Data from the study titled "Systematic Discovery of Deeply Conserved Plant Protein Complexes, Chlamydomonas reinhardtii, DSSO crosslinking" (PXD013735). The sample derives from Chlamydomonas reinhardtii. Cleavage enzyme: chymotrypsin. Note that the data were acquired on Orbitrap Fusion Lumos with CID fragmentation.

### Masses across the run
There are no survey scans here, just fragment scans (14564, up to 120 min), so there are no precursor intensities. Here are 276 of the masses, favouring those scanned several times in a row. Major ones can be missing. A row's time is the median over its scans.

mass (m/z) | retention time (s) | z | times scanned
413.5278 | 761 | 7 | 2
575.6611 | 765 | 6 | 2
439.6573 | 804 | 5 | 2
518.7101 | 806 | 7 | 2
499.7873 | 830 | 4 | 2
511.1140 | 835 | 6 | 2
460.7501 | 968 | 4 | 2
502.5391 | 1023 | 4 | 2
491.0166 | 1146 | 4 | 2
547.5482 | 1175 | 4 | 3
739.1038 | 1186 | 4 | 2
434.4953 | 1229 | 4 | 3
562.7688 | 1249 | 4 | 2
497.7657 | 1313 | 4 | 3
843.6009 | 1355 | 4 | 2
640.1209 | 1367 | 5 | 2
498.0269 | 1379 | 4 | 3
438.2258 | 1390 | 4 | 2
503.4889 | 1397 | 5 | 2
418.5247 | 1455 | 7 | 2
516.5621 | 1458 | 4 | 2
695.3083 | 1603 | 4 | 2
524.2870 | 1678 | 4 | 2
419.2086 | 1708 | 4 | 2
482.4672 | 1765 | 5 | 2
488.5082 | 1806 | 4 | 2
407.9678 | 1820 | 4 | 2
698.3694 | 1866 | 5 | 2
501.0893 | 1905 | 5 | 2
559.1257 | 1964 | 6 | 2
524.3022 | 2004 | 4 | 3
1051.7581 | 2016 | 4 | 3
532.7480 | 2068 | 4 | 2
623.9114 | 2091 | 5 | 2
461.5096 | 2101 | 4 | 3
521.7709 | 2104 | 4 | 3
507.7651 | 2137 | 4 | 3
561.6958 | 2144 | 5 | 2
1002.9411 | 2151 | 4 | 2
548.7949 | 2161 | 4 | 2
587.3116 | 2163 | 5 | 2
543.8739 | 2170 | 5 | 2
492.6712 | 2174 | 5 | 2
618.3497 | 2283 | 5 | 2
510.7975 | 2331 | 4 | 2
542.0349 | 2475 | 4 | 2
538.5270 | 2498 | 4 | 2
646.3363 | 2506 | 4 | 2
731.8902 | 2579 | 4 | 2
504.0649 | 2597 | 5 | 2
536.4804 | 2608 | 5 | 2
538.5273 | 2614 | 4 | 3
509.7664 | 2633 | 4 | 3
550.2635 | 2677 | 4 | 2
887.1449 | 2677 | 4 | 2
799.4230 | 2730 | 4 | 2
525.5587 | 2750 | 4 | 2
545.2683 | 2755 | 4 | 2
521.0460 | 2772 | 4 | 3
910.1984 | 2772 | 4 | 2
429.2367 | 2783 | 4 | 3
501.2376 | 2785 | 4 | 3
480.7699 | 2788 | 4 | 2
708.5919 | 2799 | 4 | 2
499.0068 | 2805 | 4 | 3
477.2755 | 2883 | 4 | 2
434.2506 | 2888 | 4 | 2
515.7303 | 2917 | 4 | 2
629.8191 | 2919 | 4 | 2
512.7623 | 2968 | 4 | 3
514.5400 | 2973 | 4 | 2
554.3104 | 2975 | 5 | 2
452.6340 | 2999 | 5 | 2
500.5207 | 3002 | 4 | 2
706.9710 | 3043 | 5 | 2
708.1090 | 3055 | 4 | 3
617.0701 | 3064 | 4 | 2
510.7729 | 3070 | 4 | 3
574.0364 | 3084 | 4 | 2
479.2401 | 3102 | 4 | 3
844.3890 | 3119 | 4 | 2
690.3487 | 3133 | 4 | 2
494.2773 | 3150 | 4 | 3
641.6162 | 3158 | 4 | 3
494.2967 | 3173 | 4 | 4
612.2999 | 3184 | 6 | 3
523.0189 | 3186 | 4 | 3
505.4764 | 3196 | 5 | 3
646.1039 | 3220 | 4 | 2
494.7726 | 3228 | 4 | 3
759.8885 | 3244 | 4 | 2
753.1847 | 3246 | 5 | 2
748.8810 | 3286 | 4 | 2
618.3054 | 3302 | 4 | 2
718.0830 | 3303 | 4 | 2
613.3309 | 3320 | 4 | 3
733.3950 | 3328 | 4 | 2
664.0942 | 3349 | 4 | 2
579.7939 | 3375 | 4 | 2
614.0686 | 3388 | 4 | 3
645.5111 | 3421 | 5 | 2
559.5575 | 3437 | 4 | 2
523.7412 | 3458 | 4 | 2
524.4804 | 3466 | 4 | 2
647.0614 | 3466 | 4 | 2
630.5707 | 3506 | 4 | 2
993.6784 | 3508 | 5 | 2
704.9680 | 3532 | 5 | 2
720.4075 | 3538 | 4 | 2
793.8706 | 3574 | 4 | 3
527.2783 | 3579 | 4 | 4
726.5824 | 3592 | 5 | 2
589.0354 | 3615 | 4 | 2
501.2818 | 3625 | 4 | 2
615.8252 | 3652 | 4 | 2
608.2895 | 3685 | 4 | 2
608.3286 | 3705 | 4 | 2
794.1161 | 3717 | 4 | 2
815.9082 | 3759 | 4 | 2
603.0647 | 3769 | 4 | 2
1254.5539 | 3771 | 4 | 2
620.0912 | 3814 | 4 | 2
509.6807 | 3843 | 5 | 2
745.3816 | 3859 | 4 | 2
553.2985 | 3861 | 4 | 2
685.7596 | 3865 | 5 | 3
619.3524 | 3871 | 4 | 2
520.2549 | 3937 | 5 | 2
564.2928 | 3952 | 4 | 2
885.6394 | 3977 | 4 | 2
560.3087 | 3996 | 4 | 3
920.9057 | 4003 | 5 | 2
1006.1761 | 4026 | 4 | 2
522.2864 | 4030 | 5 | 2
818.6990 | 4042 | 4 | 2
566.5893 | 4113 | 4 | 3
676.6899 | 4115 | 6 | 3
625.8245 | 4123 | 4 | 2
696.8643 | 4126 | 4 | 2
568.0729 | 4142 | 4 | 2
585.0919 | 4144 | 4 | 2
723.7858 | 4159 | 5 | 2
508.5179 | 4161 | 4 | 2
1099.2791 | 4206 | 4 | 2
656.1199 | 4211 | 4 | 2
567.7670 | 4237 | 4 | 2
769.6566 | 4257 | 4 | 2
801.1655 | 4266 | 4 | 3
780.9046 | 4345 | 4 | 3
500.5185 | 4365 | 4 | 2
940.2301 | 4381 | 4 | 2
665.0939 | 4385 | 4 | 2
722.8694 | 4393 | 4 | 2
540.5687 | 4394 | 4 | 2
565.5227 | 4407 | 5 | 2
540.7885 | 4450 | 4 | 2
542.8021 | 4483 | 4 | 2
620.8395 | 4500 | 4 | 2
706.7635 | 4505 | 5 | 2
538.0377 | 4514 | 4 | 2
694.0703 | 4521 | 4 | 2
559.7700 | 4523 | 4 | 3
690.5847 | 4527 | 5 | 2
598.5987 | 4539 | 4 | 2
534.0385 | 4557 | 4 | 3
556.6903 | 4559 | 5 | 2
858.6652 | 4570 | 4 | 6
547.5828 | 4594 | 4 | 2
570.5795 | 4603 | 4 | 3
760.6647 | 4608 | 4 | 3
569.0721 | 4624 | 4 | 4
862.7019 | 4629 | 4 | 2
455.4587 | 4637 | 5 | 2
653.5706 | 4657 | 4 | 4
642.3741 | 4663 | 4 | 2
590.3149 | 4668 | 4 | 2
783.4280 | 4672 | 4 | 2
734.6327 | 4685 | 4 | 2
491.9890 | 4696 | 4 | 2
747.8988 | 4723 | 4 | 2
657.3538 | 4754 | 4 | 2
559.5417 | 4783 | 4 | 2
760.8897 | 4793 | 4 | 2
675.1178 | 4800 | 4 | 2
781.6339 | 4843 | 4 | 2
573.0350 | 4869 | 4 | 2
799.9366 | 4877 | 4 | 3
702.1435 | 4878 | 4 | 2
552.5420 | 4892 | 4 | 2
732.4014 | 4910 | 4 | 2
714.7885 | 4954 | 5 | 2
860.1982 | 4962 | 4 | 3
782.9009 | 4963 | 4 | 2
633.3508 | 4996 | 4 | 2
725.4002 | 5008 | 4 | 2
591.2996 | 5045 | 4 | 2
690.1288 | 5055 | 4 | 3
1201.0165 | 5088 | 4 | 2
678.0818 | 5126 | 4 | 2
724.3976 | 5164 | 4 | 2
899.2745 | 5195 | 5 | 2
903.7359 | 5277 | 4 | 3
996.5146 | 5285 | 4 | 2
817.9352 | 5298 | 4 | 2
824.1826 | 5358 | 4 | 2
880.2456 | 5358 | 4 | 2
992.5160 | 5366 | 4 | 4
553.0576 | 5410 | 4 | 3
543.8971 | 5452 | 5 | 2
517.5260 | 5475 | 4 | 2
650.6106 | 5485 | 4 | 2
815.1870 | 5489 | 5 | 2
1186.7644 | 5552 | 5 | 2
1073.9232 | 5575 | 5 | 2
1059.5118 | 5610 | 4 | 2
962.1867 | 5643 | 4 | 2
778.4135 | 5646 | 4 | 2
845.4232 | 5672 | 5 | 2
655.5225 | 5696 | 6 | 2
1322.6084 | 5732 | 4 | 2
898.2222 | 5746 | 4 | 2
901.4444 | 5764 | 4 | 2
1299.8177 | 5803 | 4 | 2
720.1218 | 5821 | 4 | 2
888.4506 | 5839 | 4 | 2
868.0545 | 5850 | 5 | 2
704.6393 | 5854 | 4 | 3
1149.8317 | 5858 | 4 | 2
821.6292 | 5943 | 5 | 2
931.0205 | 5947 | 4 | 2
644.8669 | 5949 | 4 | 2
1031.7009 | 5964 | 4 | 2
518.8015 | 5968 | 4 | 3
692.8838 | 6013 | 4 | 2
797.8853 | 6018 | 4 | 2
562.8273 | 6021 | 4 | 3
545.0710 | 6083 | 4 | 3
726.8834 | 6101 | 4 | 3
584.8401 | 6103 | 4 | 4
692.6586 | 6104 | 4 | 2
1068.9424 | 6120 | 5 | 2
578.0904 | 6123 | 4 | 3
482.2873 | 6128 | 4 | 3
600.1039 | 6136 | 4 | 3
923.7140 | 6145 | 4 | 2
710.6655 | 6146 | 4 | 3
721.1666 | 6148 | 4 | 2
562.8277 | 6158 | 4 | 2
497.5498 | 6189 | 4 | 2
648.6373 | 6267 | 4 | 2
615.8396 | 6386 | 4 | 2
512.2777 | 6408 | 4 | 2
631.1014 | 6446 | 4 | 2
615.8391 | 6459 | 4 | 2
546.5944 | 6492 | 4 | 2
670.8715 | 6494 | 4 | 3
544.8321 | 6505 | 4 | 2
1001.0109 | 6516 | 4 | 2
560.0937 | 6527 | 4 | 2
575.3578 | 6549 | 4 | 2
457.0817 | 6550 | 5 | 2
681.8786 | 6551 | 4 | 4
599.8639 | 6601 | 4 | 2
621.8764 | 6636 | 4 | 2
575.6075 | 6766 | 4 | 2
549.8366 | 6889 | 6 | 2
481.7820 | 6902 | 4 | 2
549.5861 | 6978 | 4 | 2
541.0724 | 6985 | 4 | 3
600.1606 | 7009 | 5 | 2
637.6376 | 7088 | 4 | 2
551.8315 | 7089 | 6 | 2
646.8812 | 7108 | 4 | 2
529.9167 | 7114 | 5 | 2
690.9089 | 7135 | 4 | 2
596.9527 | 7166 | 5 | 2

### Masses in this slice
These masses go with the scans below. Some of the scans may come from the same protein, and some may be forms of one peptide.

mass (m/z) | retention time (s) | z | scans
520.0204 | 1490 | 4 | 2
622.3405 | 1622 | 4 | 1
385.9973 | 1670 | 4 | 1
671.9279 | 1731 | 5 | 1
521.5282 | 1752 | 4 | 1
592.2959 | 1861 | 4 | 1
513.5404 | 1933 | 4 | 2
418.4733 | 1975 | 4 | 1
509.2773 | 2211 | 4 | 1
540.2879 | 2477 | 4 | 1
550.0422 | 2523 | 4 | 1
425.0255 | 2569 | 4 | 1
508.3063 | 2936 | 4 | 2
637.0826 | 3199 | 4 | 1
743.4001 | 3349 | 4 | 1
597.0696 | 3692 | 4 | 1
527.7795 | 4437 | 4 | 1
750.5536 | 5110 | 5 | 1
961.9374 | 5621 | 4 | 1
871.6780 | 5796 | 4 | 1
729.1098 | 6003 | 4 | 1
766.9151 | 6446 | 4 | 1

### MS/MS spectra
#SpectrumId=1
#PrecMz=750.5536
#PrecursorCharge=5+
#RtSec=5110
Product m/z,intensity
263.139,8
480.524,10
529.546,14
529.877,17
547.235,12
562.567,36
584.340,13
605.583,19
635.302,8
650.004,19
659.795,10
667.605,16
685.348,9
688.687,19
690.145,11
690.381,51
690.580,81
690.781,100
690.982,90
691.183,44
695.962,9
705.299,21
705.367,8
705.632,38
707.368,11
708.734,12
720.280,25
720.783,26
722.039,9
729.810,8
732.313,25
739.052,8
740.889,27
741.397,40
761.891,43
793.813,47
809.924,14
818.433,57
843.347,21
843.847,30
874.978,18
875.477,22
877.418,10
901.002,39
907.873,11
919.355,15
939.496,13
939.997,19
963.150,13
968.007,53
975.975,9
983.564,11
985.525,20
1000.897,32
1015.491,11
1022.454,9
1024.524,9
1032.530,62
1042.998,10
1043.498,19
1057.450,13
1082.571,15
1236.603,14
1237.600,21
What each peak is: y18++ = 1032.530 | y14++ = 818.433 | y17++ = 968.007 | b15++ = 793.813 | y13++ = 761.891 | b20+++ isotope = 705.632 | b16+++ = 562.567 | b19++ = 1000.897 | b16++ isotope = 843.847 | b14++ isotope = 720.783 | b14++ = 720.280 | y15++ isotope = 875.477 | b20+++ = 705.299 | b16++ = 843.347 | y18+++ = 688.687 | y16++ isotope = 939.997 | b17+++ = 605.583 | y15++ = 874.978 | b15+++ isotope = 529.877 | b19+++ = 667.605 | y14-NH3++ = 809.924 | b15+++ = 529.546 | b20++ = 1057.450 | y16++ = 939.496 | b17++ = 907.873 | b14+++ = 480.524
Peptide matches:
- HSVADEHGDASM[Oxidation]ADFVEGELLNEQVEAVKKVSEY (confidence 0.60)
Protein: Ferritin (Fer1, Q8LRU1), if the peptide is right

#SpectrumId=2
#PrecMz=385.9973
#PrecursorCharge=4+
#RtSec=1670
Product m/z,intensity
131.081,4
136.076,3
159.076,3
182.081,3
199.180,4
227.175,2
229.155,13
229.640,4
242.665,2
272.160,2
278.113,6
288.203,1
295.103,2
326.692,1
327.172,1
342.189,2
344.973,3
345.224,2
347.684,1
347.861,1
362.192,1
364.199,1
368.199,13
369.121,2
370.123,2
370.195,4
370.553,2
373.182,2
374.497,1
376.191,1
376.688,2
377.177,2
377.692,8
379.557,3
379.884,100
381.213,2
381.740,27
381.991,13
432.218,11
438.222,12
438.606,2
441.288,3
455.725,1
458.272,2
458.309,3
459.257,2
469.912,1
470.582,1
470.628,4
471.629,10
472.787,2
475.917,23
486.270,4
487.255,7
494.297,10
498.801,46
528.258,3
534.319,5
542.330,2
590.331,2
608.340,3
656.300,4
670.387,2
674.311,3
What each peak is: p-NH3++++ = 381.740 | p-NH3++++ isotope = 381.991 | y13+++ = 471.629 | y12+++ = 438.606 | y8++ = 472.787
Peptide matches:
- KVLAGKLKPNLGRF (confidence 0.45)
Protein: Uncharacterized protein (CHLRE_09g409350v5, A0A2K3DFI2), if the peptide is right

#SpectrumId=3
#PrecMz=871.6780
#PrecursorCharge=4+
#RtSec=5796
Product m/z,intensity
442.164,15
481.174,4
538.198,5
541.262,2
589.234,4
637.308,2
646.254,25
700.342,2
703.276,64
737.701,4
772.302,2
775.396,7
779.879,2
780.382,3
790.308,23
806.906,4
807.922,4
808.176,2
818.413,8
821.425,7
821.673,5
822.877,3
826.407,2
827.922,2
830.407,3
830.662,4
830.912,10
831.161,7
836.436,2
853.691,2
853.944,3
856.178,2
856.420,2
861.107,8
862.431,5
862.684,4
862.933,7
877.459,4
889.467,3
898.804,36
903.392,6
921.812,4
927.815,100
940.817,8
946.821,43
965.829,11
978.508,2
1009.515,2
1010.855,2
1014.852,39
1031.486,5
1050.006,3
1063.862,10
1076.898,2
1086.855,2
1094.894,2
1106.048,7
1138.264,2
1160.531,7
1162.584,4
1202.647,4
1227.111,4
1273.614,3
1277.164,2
What each peak is: b27+++ = 927.815 | y6 = 703.276 | b28+++ = 946.821 | b30+++ = 1014.852 | b26+++ = 898.804 | y5 = 646.254 | y7 = 790.308 | y3 = 442.164 | b29+++ = 965.829 | b31+++ = 1063.862 | b25+++ = 861.107 | b24+++ = 818.413 | b23+++ = 775.396 | y10 = 1160.531 | b22++ = 1106.048 | y8 = 903.392 | y9 = 1031.486 | b24++ = 1227.111 | y4 = 589.234 | b23++ = 1162.584 | b22+++ = 737.701 | internal-GFM[Oxidation]E = 481.174 | b17++ = 877.459 | y11 = 1273.614 | y7-H2O = 772.302 | y11++ = 637.308 | b16++ = 827.922
Peptide matches:
- TQNDNIKLAKDAGADVVGGDDLIEKISGGFM[Oxidation]EF (confidence 0.90)
Protein: Ribosomal protein (CHLRE_02g088900v5, A8I8Z4)

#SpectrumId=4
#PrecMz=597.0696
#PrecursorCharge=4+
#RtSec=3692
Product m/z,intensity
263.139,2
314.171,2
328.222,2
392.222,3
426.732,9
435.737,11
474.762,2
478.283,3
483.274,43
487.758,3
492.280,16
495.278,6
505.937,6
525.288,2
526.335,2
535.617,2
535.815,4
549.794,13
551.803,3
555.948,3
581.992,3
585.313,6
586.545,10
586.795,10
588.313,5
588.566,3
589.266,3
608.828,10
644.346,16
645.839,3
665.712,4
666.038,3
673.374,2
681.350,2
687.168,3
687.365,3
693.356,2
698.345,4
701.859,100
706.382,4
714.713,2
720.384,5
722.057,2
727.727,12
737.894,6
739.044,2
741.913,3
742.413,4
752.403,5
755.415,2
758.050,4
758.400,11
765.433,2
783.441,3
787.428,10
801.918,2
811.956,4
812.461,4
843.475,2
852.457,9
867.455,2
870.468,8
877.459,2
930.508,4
What each peak is: y13++ = 701.859 | b9-H2O++ = 483.274 | b9++ = 492.280 | y12++ = 644.346 | b10++ = 549.794 | b21+++ = 727.727 | b8++ = 435.737 | y14++ = 758.400 | y11++ = 608.828 | b8-H2O++ = 426.732 | b8-H2O = 852.457 | b8 = 870.468 | b11++ = 585.313 | y14+++ = 505.937 | b13++ = 706.382 | b7++ = 392.222 | b7 = 783.441 | y9++ = 487.758 | y10++ = 551.803 | b5 = 526.335 | y15++ = 801.918 | y8 = 877.459 | b17++ = 867.455 | b7-H2O = 765.433 | internal-VY = 263.139 | b20+++ = 673.374
Peptide matches:
- NLKAVQESIDANKPPGAKGVYW (confidence 0.99)
Protein: Ribosomal protein (CHLRE_02g088900v5, A8I8Z4)

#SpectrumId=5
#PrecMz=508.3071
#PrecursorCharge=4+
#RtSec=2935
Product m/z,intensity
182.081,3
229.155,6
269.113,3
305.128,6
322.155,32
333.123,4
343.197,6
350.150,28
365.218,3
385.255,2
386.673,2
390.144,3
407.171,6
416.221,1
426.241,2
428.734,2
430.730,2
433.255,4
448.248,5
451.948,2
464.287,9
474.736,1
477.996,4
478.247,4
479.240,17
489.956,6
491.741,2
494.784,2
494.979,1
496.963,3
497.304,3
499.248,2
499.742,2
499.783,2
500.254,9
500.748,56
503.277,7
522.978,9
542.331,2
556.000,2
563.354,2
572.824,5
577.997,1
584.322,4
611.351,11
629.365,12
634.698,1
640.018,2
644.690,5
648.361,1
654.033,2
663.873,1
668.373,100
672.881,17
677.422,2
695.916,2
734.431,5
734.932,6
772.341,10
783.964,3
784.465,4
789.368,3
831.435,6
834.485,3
What each peak is: y4 = 464.287 | b15+++ = 522.978 | b14++ isotope = 734.932 | b14+++ = 489.956 | b14++ = 734.431 | b15++ isotope = 784.465 | y14+++ = 496.963 | y3 = 365.218 | b15++ = 783.964 | b5 = 542.331 | b16+++ = 556.000 | y5 = 563.354
Peptide matches:
- AVKKDLKKALADADVVAKF (confidence 0.75)
Protein: Large ribosomal subunit protein eL14 domain-containing protein (CHLRE_17g701200v5, A8IQE3), if the peptide is right

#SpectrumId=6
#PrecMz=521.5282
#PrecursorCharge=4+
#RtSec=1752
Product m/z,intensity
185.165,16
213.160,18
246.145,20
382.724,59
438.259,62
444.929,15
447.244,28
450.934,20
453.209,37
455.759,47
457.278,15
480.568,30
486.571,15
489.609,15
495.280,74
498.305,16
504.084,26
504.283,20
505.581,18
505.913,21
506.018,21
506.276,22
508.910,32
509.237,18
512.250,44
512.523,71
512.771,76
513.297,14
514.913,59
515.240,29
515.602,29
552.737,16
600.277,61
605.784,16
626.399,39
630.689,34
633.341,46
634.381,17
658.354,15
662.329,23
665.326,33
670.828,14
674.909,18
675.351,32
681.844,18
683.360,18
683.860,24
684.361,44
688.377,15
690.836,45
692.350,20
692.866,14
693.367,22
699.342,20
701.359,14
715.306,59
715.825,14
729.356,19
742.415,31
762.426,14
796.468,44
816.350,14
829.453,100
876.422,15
What each peak is: b15+++ = 495.280 | y4 = 600.277 | y5 = 715.306 | y17+++ = 633.341 | b6 = 626.399 | y3 = 453.209 | y12++ = 665.326 | b15++ = 742.415 | y13++ = 729.356 | b13++ = 634.381 | b5 = 498.305 | y13+++ = 486.571 | y6 = 816.350
Peptide matches:
- GQKLAKQAAKAATTDFDRY (confidence 0.90)
Protein: Large ribosomal subunit protein eL14 domain-containing protein (CHLRE_17g701200v5, A8IQE3)

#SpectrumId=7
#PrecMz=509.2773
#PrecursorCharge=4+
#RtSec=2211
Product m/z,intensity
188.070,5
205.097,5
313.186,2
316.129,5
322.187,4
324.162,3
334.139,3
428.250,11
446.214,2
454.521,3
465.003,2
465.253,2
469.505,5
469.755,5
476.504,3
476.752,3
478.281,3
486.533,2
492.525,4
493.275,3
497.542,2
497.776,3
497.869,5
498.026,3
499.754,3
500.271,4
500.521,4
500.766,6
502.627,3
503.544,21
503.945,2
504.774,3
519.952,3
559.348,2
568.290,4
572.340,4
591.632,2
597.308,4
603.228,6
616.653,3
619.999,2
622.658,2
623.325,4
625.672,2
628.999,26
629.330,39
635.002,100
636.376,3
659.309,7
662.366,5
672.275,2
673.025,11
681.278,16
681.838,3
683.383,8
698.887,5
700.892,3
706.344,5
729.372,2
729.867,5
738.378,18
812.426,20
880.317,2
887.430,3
What each peak is: b16+++ = 635.002 | b12++ = 738.378 | internal-IKDA = 428.250 | b12-NH3++ = 729.867 | y10++ = 572.340 | b15+++ = 597.308 | p-H2O++++ = 504.774 | y12++ = 700.892 | y11++ = 636.376 | b11++ = 681.838 | b12-H2O++ = 729.372 | y5 = 559.348 | b7++ = 446.214
Peptide matches:
- QKYVDEQSKQQIKDALL (confidence 0.90)
Protein: Small ribosomal subunit protein uS9c (CHLRE_13g573351v5, A8HSU7)

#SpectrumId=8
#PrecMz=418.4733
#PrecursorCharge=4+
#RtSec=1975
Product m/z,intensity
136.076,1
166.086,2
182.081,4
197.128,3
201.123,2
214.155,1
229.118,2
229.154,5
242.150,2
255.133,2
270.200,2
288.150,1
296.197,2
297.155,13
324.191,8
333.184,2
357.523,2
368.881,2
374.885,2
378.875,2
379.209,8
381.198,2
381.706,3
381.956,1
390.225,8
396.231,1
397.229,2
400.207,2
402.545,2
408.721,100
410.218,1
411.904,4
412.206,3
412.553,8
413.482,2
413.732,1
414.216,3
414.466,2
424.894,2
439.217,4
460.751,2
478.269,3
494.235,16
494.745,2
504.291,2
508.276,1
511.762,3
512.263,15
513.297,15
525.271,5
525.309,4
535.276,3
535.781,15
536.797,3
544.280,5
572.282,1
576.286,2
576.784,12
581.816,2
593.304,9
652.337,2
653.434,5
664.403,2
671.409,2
What each peak is: y8++ = 525.271 | p-NH3++++ = 414.216 | y9++ = 581.816 | y7++ = 460.751 | y1 = 166.086 | b3 = 381.198 | b4++ = 255.133 | p-NH3++++ isotope = 414.466 | y6++ = 396.231
Peptide matches:
- SRHQLEELAERRF (confidence 0.90)
Protein: Uncharacterized protein (CHLRE_09g390604v5, A0A2K3DDJ6)

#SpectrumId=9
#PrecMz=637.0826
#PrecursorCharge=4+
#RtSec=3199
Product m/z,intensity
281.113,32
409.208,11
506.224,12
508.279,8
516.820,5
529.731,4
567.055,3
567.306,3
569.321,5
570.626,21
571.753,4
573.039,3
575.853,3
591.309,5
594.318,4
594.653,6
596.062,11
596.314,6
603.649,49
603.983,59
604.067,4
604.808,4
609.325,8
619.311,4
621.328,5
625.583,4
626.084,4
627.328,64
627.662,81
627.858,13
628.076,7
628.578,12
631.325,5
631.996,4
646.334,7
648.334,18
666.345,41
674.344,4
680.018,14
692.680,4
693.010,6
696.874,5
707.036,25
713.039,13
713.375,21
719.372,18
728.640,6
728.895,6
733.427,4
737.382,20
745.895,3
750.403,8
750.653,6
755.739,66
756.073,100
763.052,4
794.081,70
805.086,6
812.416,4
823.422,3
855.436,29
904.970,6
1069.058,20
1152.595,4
What each peak is: b23+++ isotope = 756.073 | b19+++ isotope = 627.662 | b24+++ = 794.081 | b23+++ = 755.739 | b19+++ = 627.328 | b18+++ isotope = 603.983 | b18+++ = 603.649 | y6 = 666.345 | y2 = 281.113 | b17++ = 855.436 | b17+++ = 570.626 | b22+++ isotope = 713.375 | y7 = 737.382 | b22++ = 1069.058 | y7-H2O = 719.372 | y6-H2O = 648.334 | b21+++ = 680.018 | b22+++ = 713.039 | y3 = 409.208 | y5 = 609.325 | y4 = 508.279 | b20+++ = 646.334 | b18++ = 904.970 | b14++ = 696.874 | y5-H2O = 591.309
Peptide matches:
- GPRGLM[Oxidation]PNPKAGTVTTDVAGTVKDF (confidence 0.90)
Protein: Ribosomal protein (CHLRE_02g088900v5, A8I8Z4)

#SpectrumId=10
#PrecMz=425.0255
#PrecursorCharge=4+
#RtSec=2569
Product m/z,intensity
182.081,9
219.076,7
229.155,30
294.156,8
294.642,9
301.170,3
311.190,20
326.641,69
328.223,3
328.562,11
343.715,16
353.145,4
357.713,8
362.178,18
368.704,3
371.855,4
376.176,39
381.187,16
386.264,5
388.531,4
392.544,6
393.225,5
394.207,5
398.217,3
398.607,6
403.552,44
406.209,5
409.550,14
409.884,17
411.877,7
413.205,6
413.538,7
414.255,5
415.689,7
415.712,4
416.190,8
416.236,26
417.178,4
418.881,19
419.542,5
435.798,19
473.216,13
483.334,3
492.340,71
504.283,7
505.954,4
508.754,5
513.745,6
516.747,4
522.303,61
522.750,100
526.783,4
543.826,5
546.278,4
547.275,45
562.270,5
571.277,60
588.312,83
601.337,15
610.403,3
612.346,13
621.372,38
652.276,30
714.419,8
What each peak is: y9++ = 492.340 | y2-NH3 = 229.155 | y8++ = 435.798 | b5 = 601.337 | y9+++ = 328.562 | b6 = 714.419 | b6++ = 357.713 | b4 = 504.283 | y11+++ = 398.607 | y7++ = 386.264 | b7++ = 414.255 | b5++ = 301.170
Peptide matches:
- KVFEPILVIGRAKVK (confidence 0.45)
- IKTGKDALVKRRRR (confidence 0.05)
More than one peptide fits the precursor and some of the fragments.
Protein: Small ribosomal subunit protein uS9c (CHLRE_13g573351v5, A8HSU7), if the peptide is right

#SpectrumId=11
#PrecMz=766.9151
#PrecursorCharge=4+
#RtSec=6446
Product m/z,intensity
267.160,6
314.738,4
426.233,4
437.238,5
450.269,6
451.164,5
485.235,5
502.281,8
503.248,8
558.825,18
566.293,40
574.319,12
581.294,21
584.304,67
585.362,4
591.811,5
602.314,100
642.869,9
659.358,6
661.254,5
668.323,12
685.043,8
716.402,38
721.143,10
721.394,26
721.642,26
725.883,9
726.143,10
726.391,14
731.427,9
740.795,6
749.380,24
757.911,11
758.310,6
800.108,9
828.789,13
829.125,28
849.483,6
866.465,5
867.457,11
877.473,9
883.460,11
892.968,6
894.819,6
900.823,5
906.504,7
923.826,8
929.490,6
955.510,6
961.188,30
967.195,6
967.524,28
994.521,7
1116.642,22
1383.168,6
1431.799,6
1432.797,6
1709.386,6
What each peak is: y8-H2O = 749.380 | b12 = 1116.642 | y6 = 581.294 | y7 = 668.323 | b10 = 906.504 | y10 = 994.521 | b15 isotope = 1432.797 | b15 = 1431.799 | b9 = 849.483 | y4 = 437.238 | y9 = 866.465
Peptide matches:
- APVPVSANLGPLPAFPSPASSIQVVSGSASIF (confidence 0.90)
Protein: Pherophorin domain-containing protein (CHLRE_07g346900v5, A0A2K3DL05)

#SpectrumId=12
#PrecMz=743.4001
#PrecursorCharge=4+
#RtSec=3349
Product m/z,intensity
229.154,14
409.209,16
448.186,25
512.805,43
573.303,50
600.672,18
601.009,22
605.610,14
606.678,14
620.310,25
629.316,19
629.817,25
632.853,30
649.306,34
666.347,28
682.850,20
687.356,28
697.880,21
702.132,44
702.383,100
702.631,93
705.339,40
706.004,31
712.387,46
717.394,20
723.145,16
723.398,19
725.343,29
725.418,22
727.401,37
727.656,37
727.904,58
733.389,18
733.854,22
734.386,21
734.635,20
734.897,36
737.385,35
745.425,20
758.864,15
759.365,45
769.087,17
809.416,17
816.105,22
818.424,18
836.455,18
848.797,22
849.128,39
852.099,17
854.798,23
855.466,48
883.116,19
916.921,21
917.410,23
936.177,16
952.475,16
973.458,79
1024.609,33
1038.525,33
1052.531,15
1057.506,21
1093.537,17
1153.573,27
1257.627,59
Against scan 9, this peptide measures about 425.27 Da heavier. The peaks in common include scan 9's y3, y6 and y7. Moved by the same mass, divided by the ion's charge: scan 9's b17+++ to 712.387 (b21+++ here), b19+++ to 769.087 (b23+++ here), b22+++ to 854.798 (b26+++ here).
What each peak is: p-CH4SO++++ 2nd isotope = 727.904 | b21+++ = 712.387 | p-CH4SO++++ isotope = 727.656 | p-CH4SO++++ = 727.401 | y7 = 737.385 | b12++ = 632.853 | y6 = 666.347 | y11 = 1153.573 | b26+++ = 854.798 | b14++ = 745.425 | y8 = 836.455 | b23+++ = 769.087 | y3 = 409.209 | y10 = 1052.531 | b18+++ = 606.678
Peptide matches:
- GRVLGPRGLM[Oxidation]PNPKAGTVTTDVAGTVKDF (confidence 0.90)
Protein: Ribosomal protein (CHLRE_02g088900v5, A8I8Z4)

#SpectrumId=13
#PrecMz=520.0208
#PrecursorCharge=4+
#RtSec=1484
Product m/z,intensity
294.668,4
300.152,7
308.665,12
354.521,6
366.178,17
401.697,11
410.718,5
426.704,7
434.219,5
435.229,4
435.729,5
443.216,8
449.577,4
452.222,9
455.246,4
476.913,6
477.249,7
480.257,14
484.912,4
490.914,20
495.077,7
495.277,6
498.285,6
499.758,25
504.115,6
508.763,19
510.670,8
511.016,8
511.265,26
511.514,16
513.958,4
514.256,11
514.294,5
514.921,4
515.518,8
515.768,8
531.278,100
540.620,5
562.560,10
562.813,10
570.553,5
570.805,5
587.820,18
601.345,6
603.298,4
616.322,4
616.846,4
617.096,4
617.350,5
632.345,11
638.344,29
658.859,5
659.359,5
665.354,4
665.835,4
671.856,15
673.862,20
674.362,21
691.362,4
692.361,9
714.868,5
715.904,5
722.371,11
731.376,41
What each peak is: y8++ = 531.278 | y12++ = 731.376 | y10++ = 638.344 | b9-H2O++ = 499.758 | y11++ isotope = 674.362 | y11++ = 673.862 | b9++ = 508.763 | y9++ = 587.820 | b6++ = 366.178 | b5++ = 308.665 | y12-H2O++ = 722.371 | b7++ = 401.697 | y3 = 452.222 | p-NH3++++ = 515.768 | p-H2O++++ = 515.518 | b8-H2O++ = 443.216 | b5-NH3++ = 300.152 | y8+++ = 354.521 | b5 = 616.322 | y11-NH3++ = 665.354 | y11+++ = 449.577 | y15+++ = 603.298
Peptide matches:
- IRM[Oxidation]QADATLPVEQRRNY (confidence 0.90)
Protein: Mitochondrial substrate carrier protein (CHLRE_16g672650v5, A0A2K3CVN0)

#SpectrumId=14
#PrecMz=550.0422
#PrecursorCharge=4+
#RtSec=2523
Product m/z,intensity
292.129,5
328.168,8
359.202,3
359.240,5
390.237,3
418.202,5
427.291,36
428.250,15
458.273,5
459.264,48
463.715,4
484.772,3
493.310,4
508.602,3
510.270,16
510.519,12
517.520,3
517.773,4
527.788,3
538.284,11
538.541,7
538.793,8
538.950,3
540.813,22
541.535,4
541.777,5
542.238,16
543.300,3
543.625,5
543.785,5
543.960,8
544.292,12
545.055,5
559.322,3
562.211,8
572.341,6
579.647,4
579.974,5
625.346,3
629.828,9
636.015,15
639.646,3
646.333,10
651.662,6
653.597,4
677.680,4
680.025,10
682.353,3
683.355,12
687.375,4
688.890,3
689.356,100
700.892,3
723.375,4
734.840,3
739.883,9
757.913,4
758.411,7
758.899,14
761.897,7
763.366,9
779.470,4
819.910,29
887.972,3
Relative to scan 7, this peptide measures about 163.06 Da heavier. Recurring here: scan 7's y10++ and y12++. Moved by the same mass, divided by the ion's charge: scan 7's b11++ to 763.366 (b12++ here), b12++ to 819.910 (b13++ here), b15+++ to 651.662 (b16+++ here), b16+++ to 689.356 (b17+++ here).
What each peak is: b17+++ = 689.356 | b13++ = 819.910 | y16+++ = 636.015 | internal-IKDA = 428.250 | b12++ = 763.366 | y13++ = 758.411 | y10++ = 572.341 | b16+++ = 651.662 | b2 = 292.129 | b7++ = 463.715 | y12++ = 700.892 | b5 = 682.353
Peptide matches:
- YQKYVDEQSKQQIKDALL (confidence 0.99)
Protein: Small ribosomal subunit protein uS9c (CHLRE_13g573351v5, A8HSU7)

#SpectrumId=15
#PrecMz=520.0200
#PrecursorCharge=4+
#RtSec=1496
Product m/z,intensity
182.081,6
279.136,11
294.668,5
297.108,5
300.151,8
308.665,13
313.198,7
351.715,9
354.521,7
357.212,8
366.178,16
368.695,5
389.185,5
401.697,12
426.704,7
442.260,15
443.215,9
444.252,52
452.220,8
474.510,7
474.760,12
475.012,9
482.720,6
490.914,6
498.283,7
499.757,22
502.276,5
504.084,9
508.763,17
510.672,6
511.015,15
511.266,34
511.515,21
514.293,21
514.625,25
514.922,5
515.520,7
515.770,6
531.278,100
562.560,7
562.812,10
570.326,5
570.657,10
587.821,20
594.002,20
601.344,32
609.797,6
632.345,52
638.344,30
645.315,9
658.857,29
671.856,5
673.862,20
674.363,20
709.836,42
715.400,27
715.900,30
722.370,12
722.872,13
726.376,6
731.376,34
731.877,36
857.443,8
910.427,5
The same precursor as scan 13 and at about the same time. Recurring here: that scan's b9++, y3, y8++, y8+++, y9++, y10++, y11++ and y12++.
What each peak is: y8++ = 531.278 | y12++ isotope = 731.877 | y12++ = 731.376 | y10++ = 638.344 | b9-H2O++ = 499.757 | y9++ = 587.821 | y11++ isotope = 674.363 | y11++ = 673.862 | b9++ = 508.763 | b6++ = 366.178 | y12-H2O++ isotope = 722.872 | b5++ = 308.665 | y12-H2O++ = 722.370 | b7++ = 401.697 | b8-H2O++ = 443.215 | y3 = 452.220 | b5-NH3++ = 300.151 | p-H2O++++ = 515.520 | y8+++ = 354.521 | y1 = 182.081 | p-H2O++++ isotope = 515.770 | y5++ = 368.695
Peptide matches:
- IRM[Oxidation]QADATLPVEQRRNY (confidence 0.99)
Protein: Mitochondrial substrate carrier protein (CHLRE_16g672650v5, A0A2K3CVN0)

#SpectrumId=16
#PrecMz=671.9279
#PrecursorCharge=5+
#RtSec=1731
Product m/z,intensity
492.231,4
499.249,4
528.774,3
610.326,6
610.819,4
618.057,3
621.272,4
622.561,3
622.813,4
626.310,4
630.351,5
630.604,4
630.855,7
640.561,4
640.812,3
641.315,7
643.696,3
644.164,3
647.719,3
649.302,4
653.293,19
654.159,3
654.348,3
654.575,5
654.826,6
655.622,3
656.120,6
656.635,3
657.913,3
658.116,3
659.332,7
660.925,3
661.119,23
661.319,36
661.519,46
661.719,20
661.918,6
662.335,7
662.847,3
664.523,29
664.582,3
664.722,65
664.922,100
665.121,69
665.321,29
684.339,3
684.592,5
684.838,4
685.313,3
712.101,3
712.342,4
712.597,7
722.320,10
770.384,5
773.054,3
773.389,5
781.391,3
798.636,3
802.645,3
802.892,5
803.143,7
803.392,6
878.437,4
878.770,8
What each peak is: none
Peptide matches: unidentified

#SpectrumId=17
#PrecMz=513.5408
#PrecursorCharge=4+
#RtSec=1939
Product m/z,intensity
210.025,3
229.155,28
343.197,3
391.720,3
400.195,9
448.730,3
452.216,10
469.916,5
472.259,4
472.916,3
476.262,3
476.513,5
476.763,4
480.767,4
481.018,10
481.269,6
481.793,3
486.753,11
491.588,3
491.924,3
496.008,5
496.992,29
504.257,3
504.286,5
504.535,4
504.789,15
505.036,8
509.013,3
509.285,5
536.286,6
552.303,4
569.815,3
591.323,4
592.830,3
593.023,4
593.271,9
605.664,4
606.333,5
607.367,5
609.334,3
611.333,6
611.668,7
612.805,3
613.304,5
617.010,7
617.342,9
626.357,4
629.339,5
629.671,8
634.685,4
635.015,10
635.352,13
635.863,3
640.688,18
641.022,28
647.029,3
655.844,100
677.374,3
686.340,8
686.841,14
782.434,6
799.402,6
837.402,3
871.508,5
What each peak is: b18+++ isotope = 641.022 | b18+++ = 640.688 | y12++ = 635.352 | b17+++ isotope = 617.342 | b17+++ = 617.010 | b7 = 782.434 | b9++ = 504.286 | p-NH3++++ = 509.285 | y17+++ = 607.367 | y12-H2O++ = 626.357 | y9++ = 472.259 | b7++ = 391.720
Peptide matches:
- C[Carbamidomethyl]AIRPAIPKTPSTKQAQAL (confidence 0.40)
Protein: Putative copper assimilation accessory protein (CTR3, A8IAT7), if the peptide is right

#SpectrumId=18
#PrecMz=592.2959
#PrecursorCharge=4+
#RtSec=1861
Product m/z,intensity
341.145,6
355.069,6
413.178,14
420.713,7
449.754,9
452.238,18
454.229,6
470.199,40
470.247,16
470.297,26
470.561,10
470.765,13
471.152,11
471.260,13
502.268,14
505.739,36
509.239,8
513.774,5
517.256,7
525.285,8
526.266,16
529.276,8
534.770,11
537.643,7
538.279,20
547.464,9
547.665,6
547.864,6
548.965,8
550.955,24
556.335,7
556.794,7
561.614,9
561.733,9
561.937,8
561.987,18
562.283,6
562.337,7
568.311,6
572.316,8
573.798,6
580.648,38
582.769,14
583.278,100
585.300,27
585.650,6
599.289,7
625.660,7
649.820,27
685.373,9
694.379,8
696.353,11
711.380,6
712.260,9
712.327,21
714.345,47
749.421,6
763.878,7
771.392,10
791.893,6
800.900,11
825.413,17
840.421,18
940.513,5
What each peak is: y12++ = 714.345 | y10++ = 585.300 | y11++ = 649.820 | b8 = 840.421 | b9++ = 470.247 | b10++ = 534.770 | y9++ = 556.794 | b11++ = 599.289 | y13++ = 763.878 | b8++ = 420.713 | b7 = 711.380
Peptide matches:
- VRAPSAEEVEEGSGSHVRQRW (confidence 0.90)
Protein: SET domain-containing protein (CHLRE_12g532800v5, A0A2K3D4Y3)

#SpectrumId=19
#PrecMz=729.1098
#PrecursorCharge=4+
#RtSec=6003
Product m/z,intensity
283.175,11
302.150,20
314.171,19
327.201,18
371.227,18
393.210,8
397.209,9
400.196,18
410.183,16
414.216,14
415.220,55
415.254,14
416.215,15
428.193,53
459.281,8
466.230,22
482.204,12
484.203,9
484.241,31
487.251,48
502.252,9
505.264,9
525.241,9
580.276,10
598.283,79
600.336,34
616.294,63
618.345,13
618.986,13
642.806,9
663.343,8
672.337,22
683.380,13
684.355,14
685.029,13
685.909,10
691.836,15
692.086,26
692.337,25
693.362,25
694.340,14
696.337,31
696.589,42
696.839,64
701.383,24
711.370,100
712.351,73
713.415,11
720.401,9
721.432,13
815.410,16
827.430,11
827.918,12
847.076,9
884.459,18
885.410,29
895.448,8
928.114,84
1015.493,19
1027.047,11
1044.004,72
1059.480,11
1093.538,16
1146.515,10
What each peak is: b27+++ = 928.114 | y19++ = 1044.004 | y19+++ = 696.337 | b26+++ = 885.410 | y18++ = 1015.493 | internal-DVV = 314.171 | internal-IEK = 371.227 | y20++ = 1093.538 | y14++ = 815.410 | b9++ = 414.216 | b19+++ = 618.986 | b17++ = 827.918 | y9 = 1059.480 | b9 = 827.430 | y10 = 1146.515 | y4-NH3 = 505.264 | b25+++ = 847.076 | b14++ = 642.806
Peptide matches:
- AKDAGADVVGGDDLIEKISGGFM[Oxidation]EFDKL (confidence 0.90)
Protein: Ribosomal protein (CHLRE_02g088900v5, A8I8Z4)

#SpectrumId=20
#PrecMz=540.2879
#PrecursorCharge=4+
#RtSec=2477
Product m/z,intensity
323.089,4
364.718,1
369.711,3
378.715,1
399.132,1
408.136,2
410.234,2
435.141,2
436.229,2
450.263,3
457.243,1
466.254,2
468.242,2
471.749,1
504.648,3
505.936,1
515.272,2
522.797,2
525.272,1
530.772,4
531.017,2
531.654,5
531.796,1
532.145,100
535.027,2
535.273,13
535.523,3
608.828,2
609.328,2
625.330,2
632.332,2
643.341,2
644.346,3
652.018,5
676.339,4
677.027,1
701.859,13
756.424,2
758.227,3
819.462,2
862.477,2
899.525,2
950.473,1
Against scan 4, the neutral mass is about 227.13 Da lighter. Recurring here: that scan's y11++, y12++, y13++ and y14+++. Shifted by that mass, divided by the ion's charge: scan 4's b8 to 643.341 (b6 here), b9++ to 378.715 (b7++ here), b10++ to 436.229 (b8++ here), b11++ to 471.749 (b9++ here), b21+++ to 652.018 (b19+++ here).
What each peak is: y13++ = 701.859 | b19+++ = 652.018 | y12++ = 644.346 | b7-H2O++ = 369.711 | y13+++ = 468.242 | b6 = 643.341 | b8++ = 436.229 | b12-H2O++ = 632.332 | b6-H2O = 625.330 | y11++ isotope = 609.328 | y11++ = 608.828 | b7 = 756.424 | b7++ = 378.715 | y14+++ = 505.936 | b9++ = 471.749
Peptide matches:
- KAVQESIDANKPPGAKGVYW (confidence 0.90)
Protein: Ribosomal protein (CHLRE_02g088900v5, A8I8Z4)

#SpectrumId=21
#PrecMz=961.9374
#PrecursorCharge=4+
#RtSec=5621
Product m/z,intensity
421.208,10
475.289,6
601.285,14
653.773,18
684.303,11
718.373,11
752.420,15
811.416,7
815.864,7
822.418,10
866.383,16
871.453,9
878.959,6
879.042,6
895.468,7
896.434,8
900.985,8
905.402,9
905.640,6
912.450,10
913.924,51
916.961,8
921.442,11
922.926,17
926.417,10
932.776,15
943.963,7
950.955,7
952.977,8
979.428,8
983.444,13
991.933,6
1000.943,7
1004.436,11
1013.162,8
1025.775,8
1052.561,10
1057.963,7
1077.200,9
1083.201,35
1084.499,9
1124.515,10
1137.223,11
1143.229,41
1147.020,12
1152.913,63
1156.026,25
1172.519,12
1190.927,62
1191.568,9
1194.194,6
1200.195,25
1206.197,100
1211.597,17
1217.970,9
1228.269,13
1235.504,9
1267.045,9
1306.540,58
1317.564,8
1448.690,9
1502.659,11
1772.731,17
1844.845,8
What each peak is: b12 = 1306.540 | y11 = 1211.597 | y7 = 752.420 | b14 = 1502.659 | b9 = 1004.436 | y8 = 912.450 | b11 = 1235.504 | b18 = 1844.845
Peptide matches:
- QAQDLM[Oxidation]DSVC[Carbamidomethyl]AAPVGATLPEC[Carbamidomethyl]AAC[Carbamidomethyl]TPTTC[Carbamidomethyl]PDPLTPL (confidence 0.60)
Protein: Putative copper assimilation accessory protein (CTR3, A8IAT7), if the peptide is right

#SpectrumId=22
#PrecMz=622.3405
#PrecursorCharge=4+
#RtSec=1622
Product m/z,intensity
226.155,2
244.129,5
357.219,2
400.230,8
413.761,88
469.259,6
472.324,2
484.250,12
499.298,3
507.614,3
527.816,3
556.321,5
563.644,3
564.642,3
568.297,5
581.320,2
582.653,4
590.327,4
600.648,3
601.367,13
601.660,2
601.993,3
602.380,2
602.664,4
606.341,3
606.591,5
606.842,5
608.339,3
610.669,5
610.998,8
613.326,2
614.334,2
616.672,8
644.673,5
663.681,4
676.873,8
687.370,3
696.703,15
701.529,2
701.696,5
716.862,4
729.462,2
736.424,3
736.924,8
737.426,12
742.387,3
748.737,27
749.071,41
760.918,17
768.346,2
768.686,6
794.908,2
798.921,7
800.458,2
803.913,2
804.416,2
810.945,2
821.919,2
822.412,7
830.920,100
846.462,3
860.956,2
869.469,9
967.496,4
What each peak is: b15++ = 830.920 | y7++ = 413.761 | y5 = 601.367 | b15-NH3++ = 822.412 | p-CH4SO++++ isotope = 606.591 | p-CH4SO++++ 2nd isotope = 606.842 | b13++ = 716.862 | y9++ = 527.816 | p-CH4SO++++ = 606.341 | b15-H2O++ = 821.919 | y4 = 472.324 | y6 = 729.462 | internal-PK = 226.155
Peptide matches:
- KAM[Oxidation]QTKTPGRTSELDPKEAIRL (confidence 0.60)
Protein: Ribosomal protein (CHLRE_02g088900v5, A8I8Z4), if the peptide is right

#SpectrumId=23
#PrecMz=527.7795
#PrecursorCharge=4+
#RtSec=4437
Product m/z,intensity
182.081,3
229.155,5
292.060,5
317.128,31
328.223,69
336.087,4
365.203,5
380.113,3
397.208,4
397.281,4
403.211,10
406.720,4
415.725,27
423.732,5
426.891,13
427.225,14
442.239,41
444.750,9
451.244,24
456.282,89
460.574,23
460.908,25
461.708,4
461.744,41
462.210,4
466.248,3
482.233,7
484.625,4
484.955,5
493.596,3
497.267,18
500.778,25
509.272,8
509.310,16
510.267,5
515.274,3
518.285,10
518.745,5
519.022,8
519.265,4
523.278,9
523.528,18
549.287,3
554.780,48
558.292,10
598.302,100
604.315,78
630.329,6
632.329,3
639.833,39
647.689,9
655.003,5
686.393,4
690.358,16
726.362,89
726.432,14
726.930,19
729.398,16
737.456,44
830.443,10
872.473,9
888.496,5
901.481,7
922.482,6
What each peak is: y10++ = 604.315 | y9++ = 554.780 | b8-H2O++ = 442.239 | y11++ = 639.833 | b7++ = 415.725 | y12+++ isotope = 460.908 | b9++ = 500.778 | b8++ = 451.244 | y12+++ = 460.574 | p-NH3++++ = 523.528 | y8++ = 497.267 | y12++ = 690.358 | b6 = 729.398 | y11+++ isotope = 427.225 | y11+++ = 426.891 | b10++ = 558.292 | b7 = 830.443 | y10+++ = 403.211 | p-H2O++++ = 523.278 | b8 = 901.481 | b5 = 630.329 | b6++ = 365.203 | y7++ = 423.732 | b7-H2O++ = 406.720 | y13+++ = 493.596 | b10-H2O++ = 549.287
Peptide matches:
- KC[Carbamidomethyl]LLDVTAVDFPERAARF (confidence 0.90)
Protein: NADH:ubiquinone oxidoreductase 30kDa subunit domain-containing protein (CHLRE_07g327400v5, A8IHL3)

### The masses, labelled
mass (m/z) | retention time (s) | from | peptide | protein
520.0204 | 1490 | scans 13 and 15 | IRM[Oxidation]QADATLPVEQRRNY | Mitochondrial substrate carrier protein (A0A2K3CVN0)
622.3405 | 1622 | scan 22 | KAM[Oxidation]QTKTPGRTSELDPKEAIRL (uncertain) | Ribosomal protein (A8I8Z4), if the peptide is right
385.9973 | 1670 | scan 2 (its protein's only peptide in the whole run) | KVLAGKLKPNLGRF (only a guess) | Uncharacterized protein (A0A2K3DFI2), if the peptide is right (rests on one peptide)
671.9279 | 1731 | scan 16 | not assigned | -
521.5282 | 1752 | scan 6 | GQKLAKQAAKAATTDFDRY | Large ribosomal subunit protein eL14 domain-containing protein (A8IQE3)
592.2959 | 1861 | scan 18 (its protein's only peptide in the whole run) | VRAPSAEEVEEGSGSHVRQRW | SET domain-containing protein (A0A2K3D4Y3) (rests on one peptide)
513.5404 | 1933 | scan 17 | C[Carbamidomethyl]AIRPAIPKTPSTKQAQAL (only a guess) | CTR3, if the peptide is right
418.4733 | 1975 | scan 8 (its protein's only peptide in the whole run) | SRHQLEELAERRF | Uncharacterized protein (A0A2K3DDJ6) (rests on one peptide)
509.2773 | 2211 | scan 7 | QKYVDEQSKQQIKDALL | Small ribosomal subunit protein uS9c (A8HSU7)
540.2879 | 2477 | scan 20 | KAVQESIDANKPPGAKGVYW | Ribosomal protein (A8I8Z4)
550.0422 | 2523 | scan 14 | YQKYVDEQSKQQIKDALL | Small ribosomal subunit protein uS9c (A8HSU7)
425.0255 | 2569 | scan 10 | KVFEPILVIGRAKVK (only a guess) | Small ribosomal subunit protein uS9c (A8HSU7), if the peptide is right
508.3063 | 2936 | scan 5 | AVKKDLKKALADADVVAKF (uncertain) | Large ribosomal subunit protein eL14 domain-containing protein (A8IQE3), if the peptide is right
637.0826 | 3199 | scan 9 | GPRGLM[Oxidation]PNPKAGTVTTDVAGTVKDF | Ribosomal protein (A8I8Z4)
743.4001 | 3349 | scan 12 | GRVLGPRGLM[Oxidation]PNPKAGTVTTDVAGTVKDF | Ribosomal protein (A8I8Z4)
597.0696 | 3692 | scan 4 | NLKAVQESIDANKPPGAKGVYW | Ribosomal protein (A8I8Z4)
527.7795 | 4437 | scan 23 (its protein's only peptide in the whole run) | KC[Carbamidomethyl]LLDVTAVDFPERAARF | NADH:ubiquinone oxidoreductase 30kDa subunit domain-containing protein (A8IHL3) (rests on one peptide)
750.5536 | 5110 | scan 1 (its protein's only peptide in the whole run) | HSVADEHGDASM[Oxidation]ADFVEGELLNEQVEAVKKVSEY (uncertain) | Fer1, if the peptide is right (rests on one peptide)
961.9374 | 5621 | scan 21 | QAQDLM[Oxidation]DSVC[Carbamidomethyl]AAPVGATLPEC[Carbamidomethyl]AAC[Carbamidomethyl]TPTTC[Carbamidomethyl]PDPLTPL (uncertain) | CTR3, if the peptide is right
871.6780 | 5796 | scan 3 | TQNDNIKLAKDAGADVVGGDDLIEKISGGFM[Oxidation]EF | Ribosomal protein (A8I8Z4)
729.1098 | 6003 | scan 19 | AKDAGADVVGGDDLIEKISGGFM[Oxidation]EFDKL | Ribosomal protein (A8I8Z4)
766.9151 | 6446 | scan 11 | APVPVSANLGPLPAFPSPASSIQVVSGSASIF | Pherophorin domain-containing protein (A0A2K3DL05)

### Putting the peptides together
- Scans 3, 4, 9, 12, 19 and 20: 6 peptides of Ribosomal protein (CHLRE_02g088900v5, A8I8Z4). These scans cover residues 139-174, 188-216 and 248-269 of its 297 residues. Scan 22 may belong here too.
- Scans 7 and 14: 2 peptides of Small ribosomal subunit protein uS9c (CHLRE_13g573351v5, A8HSU7). These scans cover residues 92-109 of its 142 residues. Scan 10 may belong here too.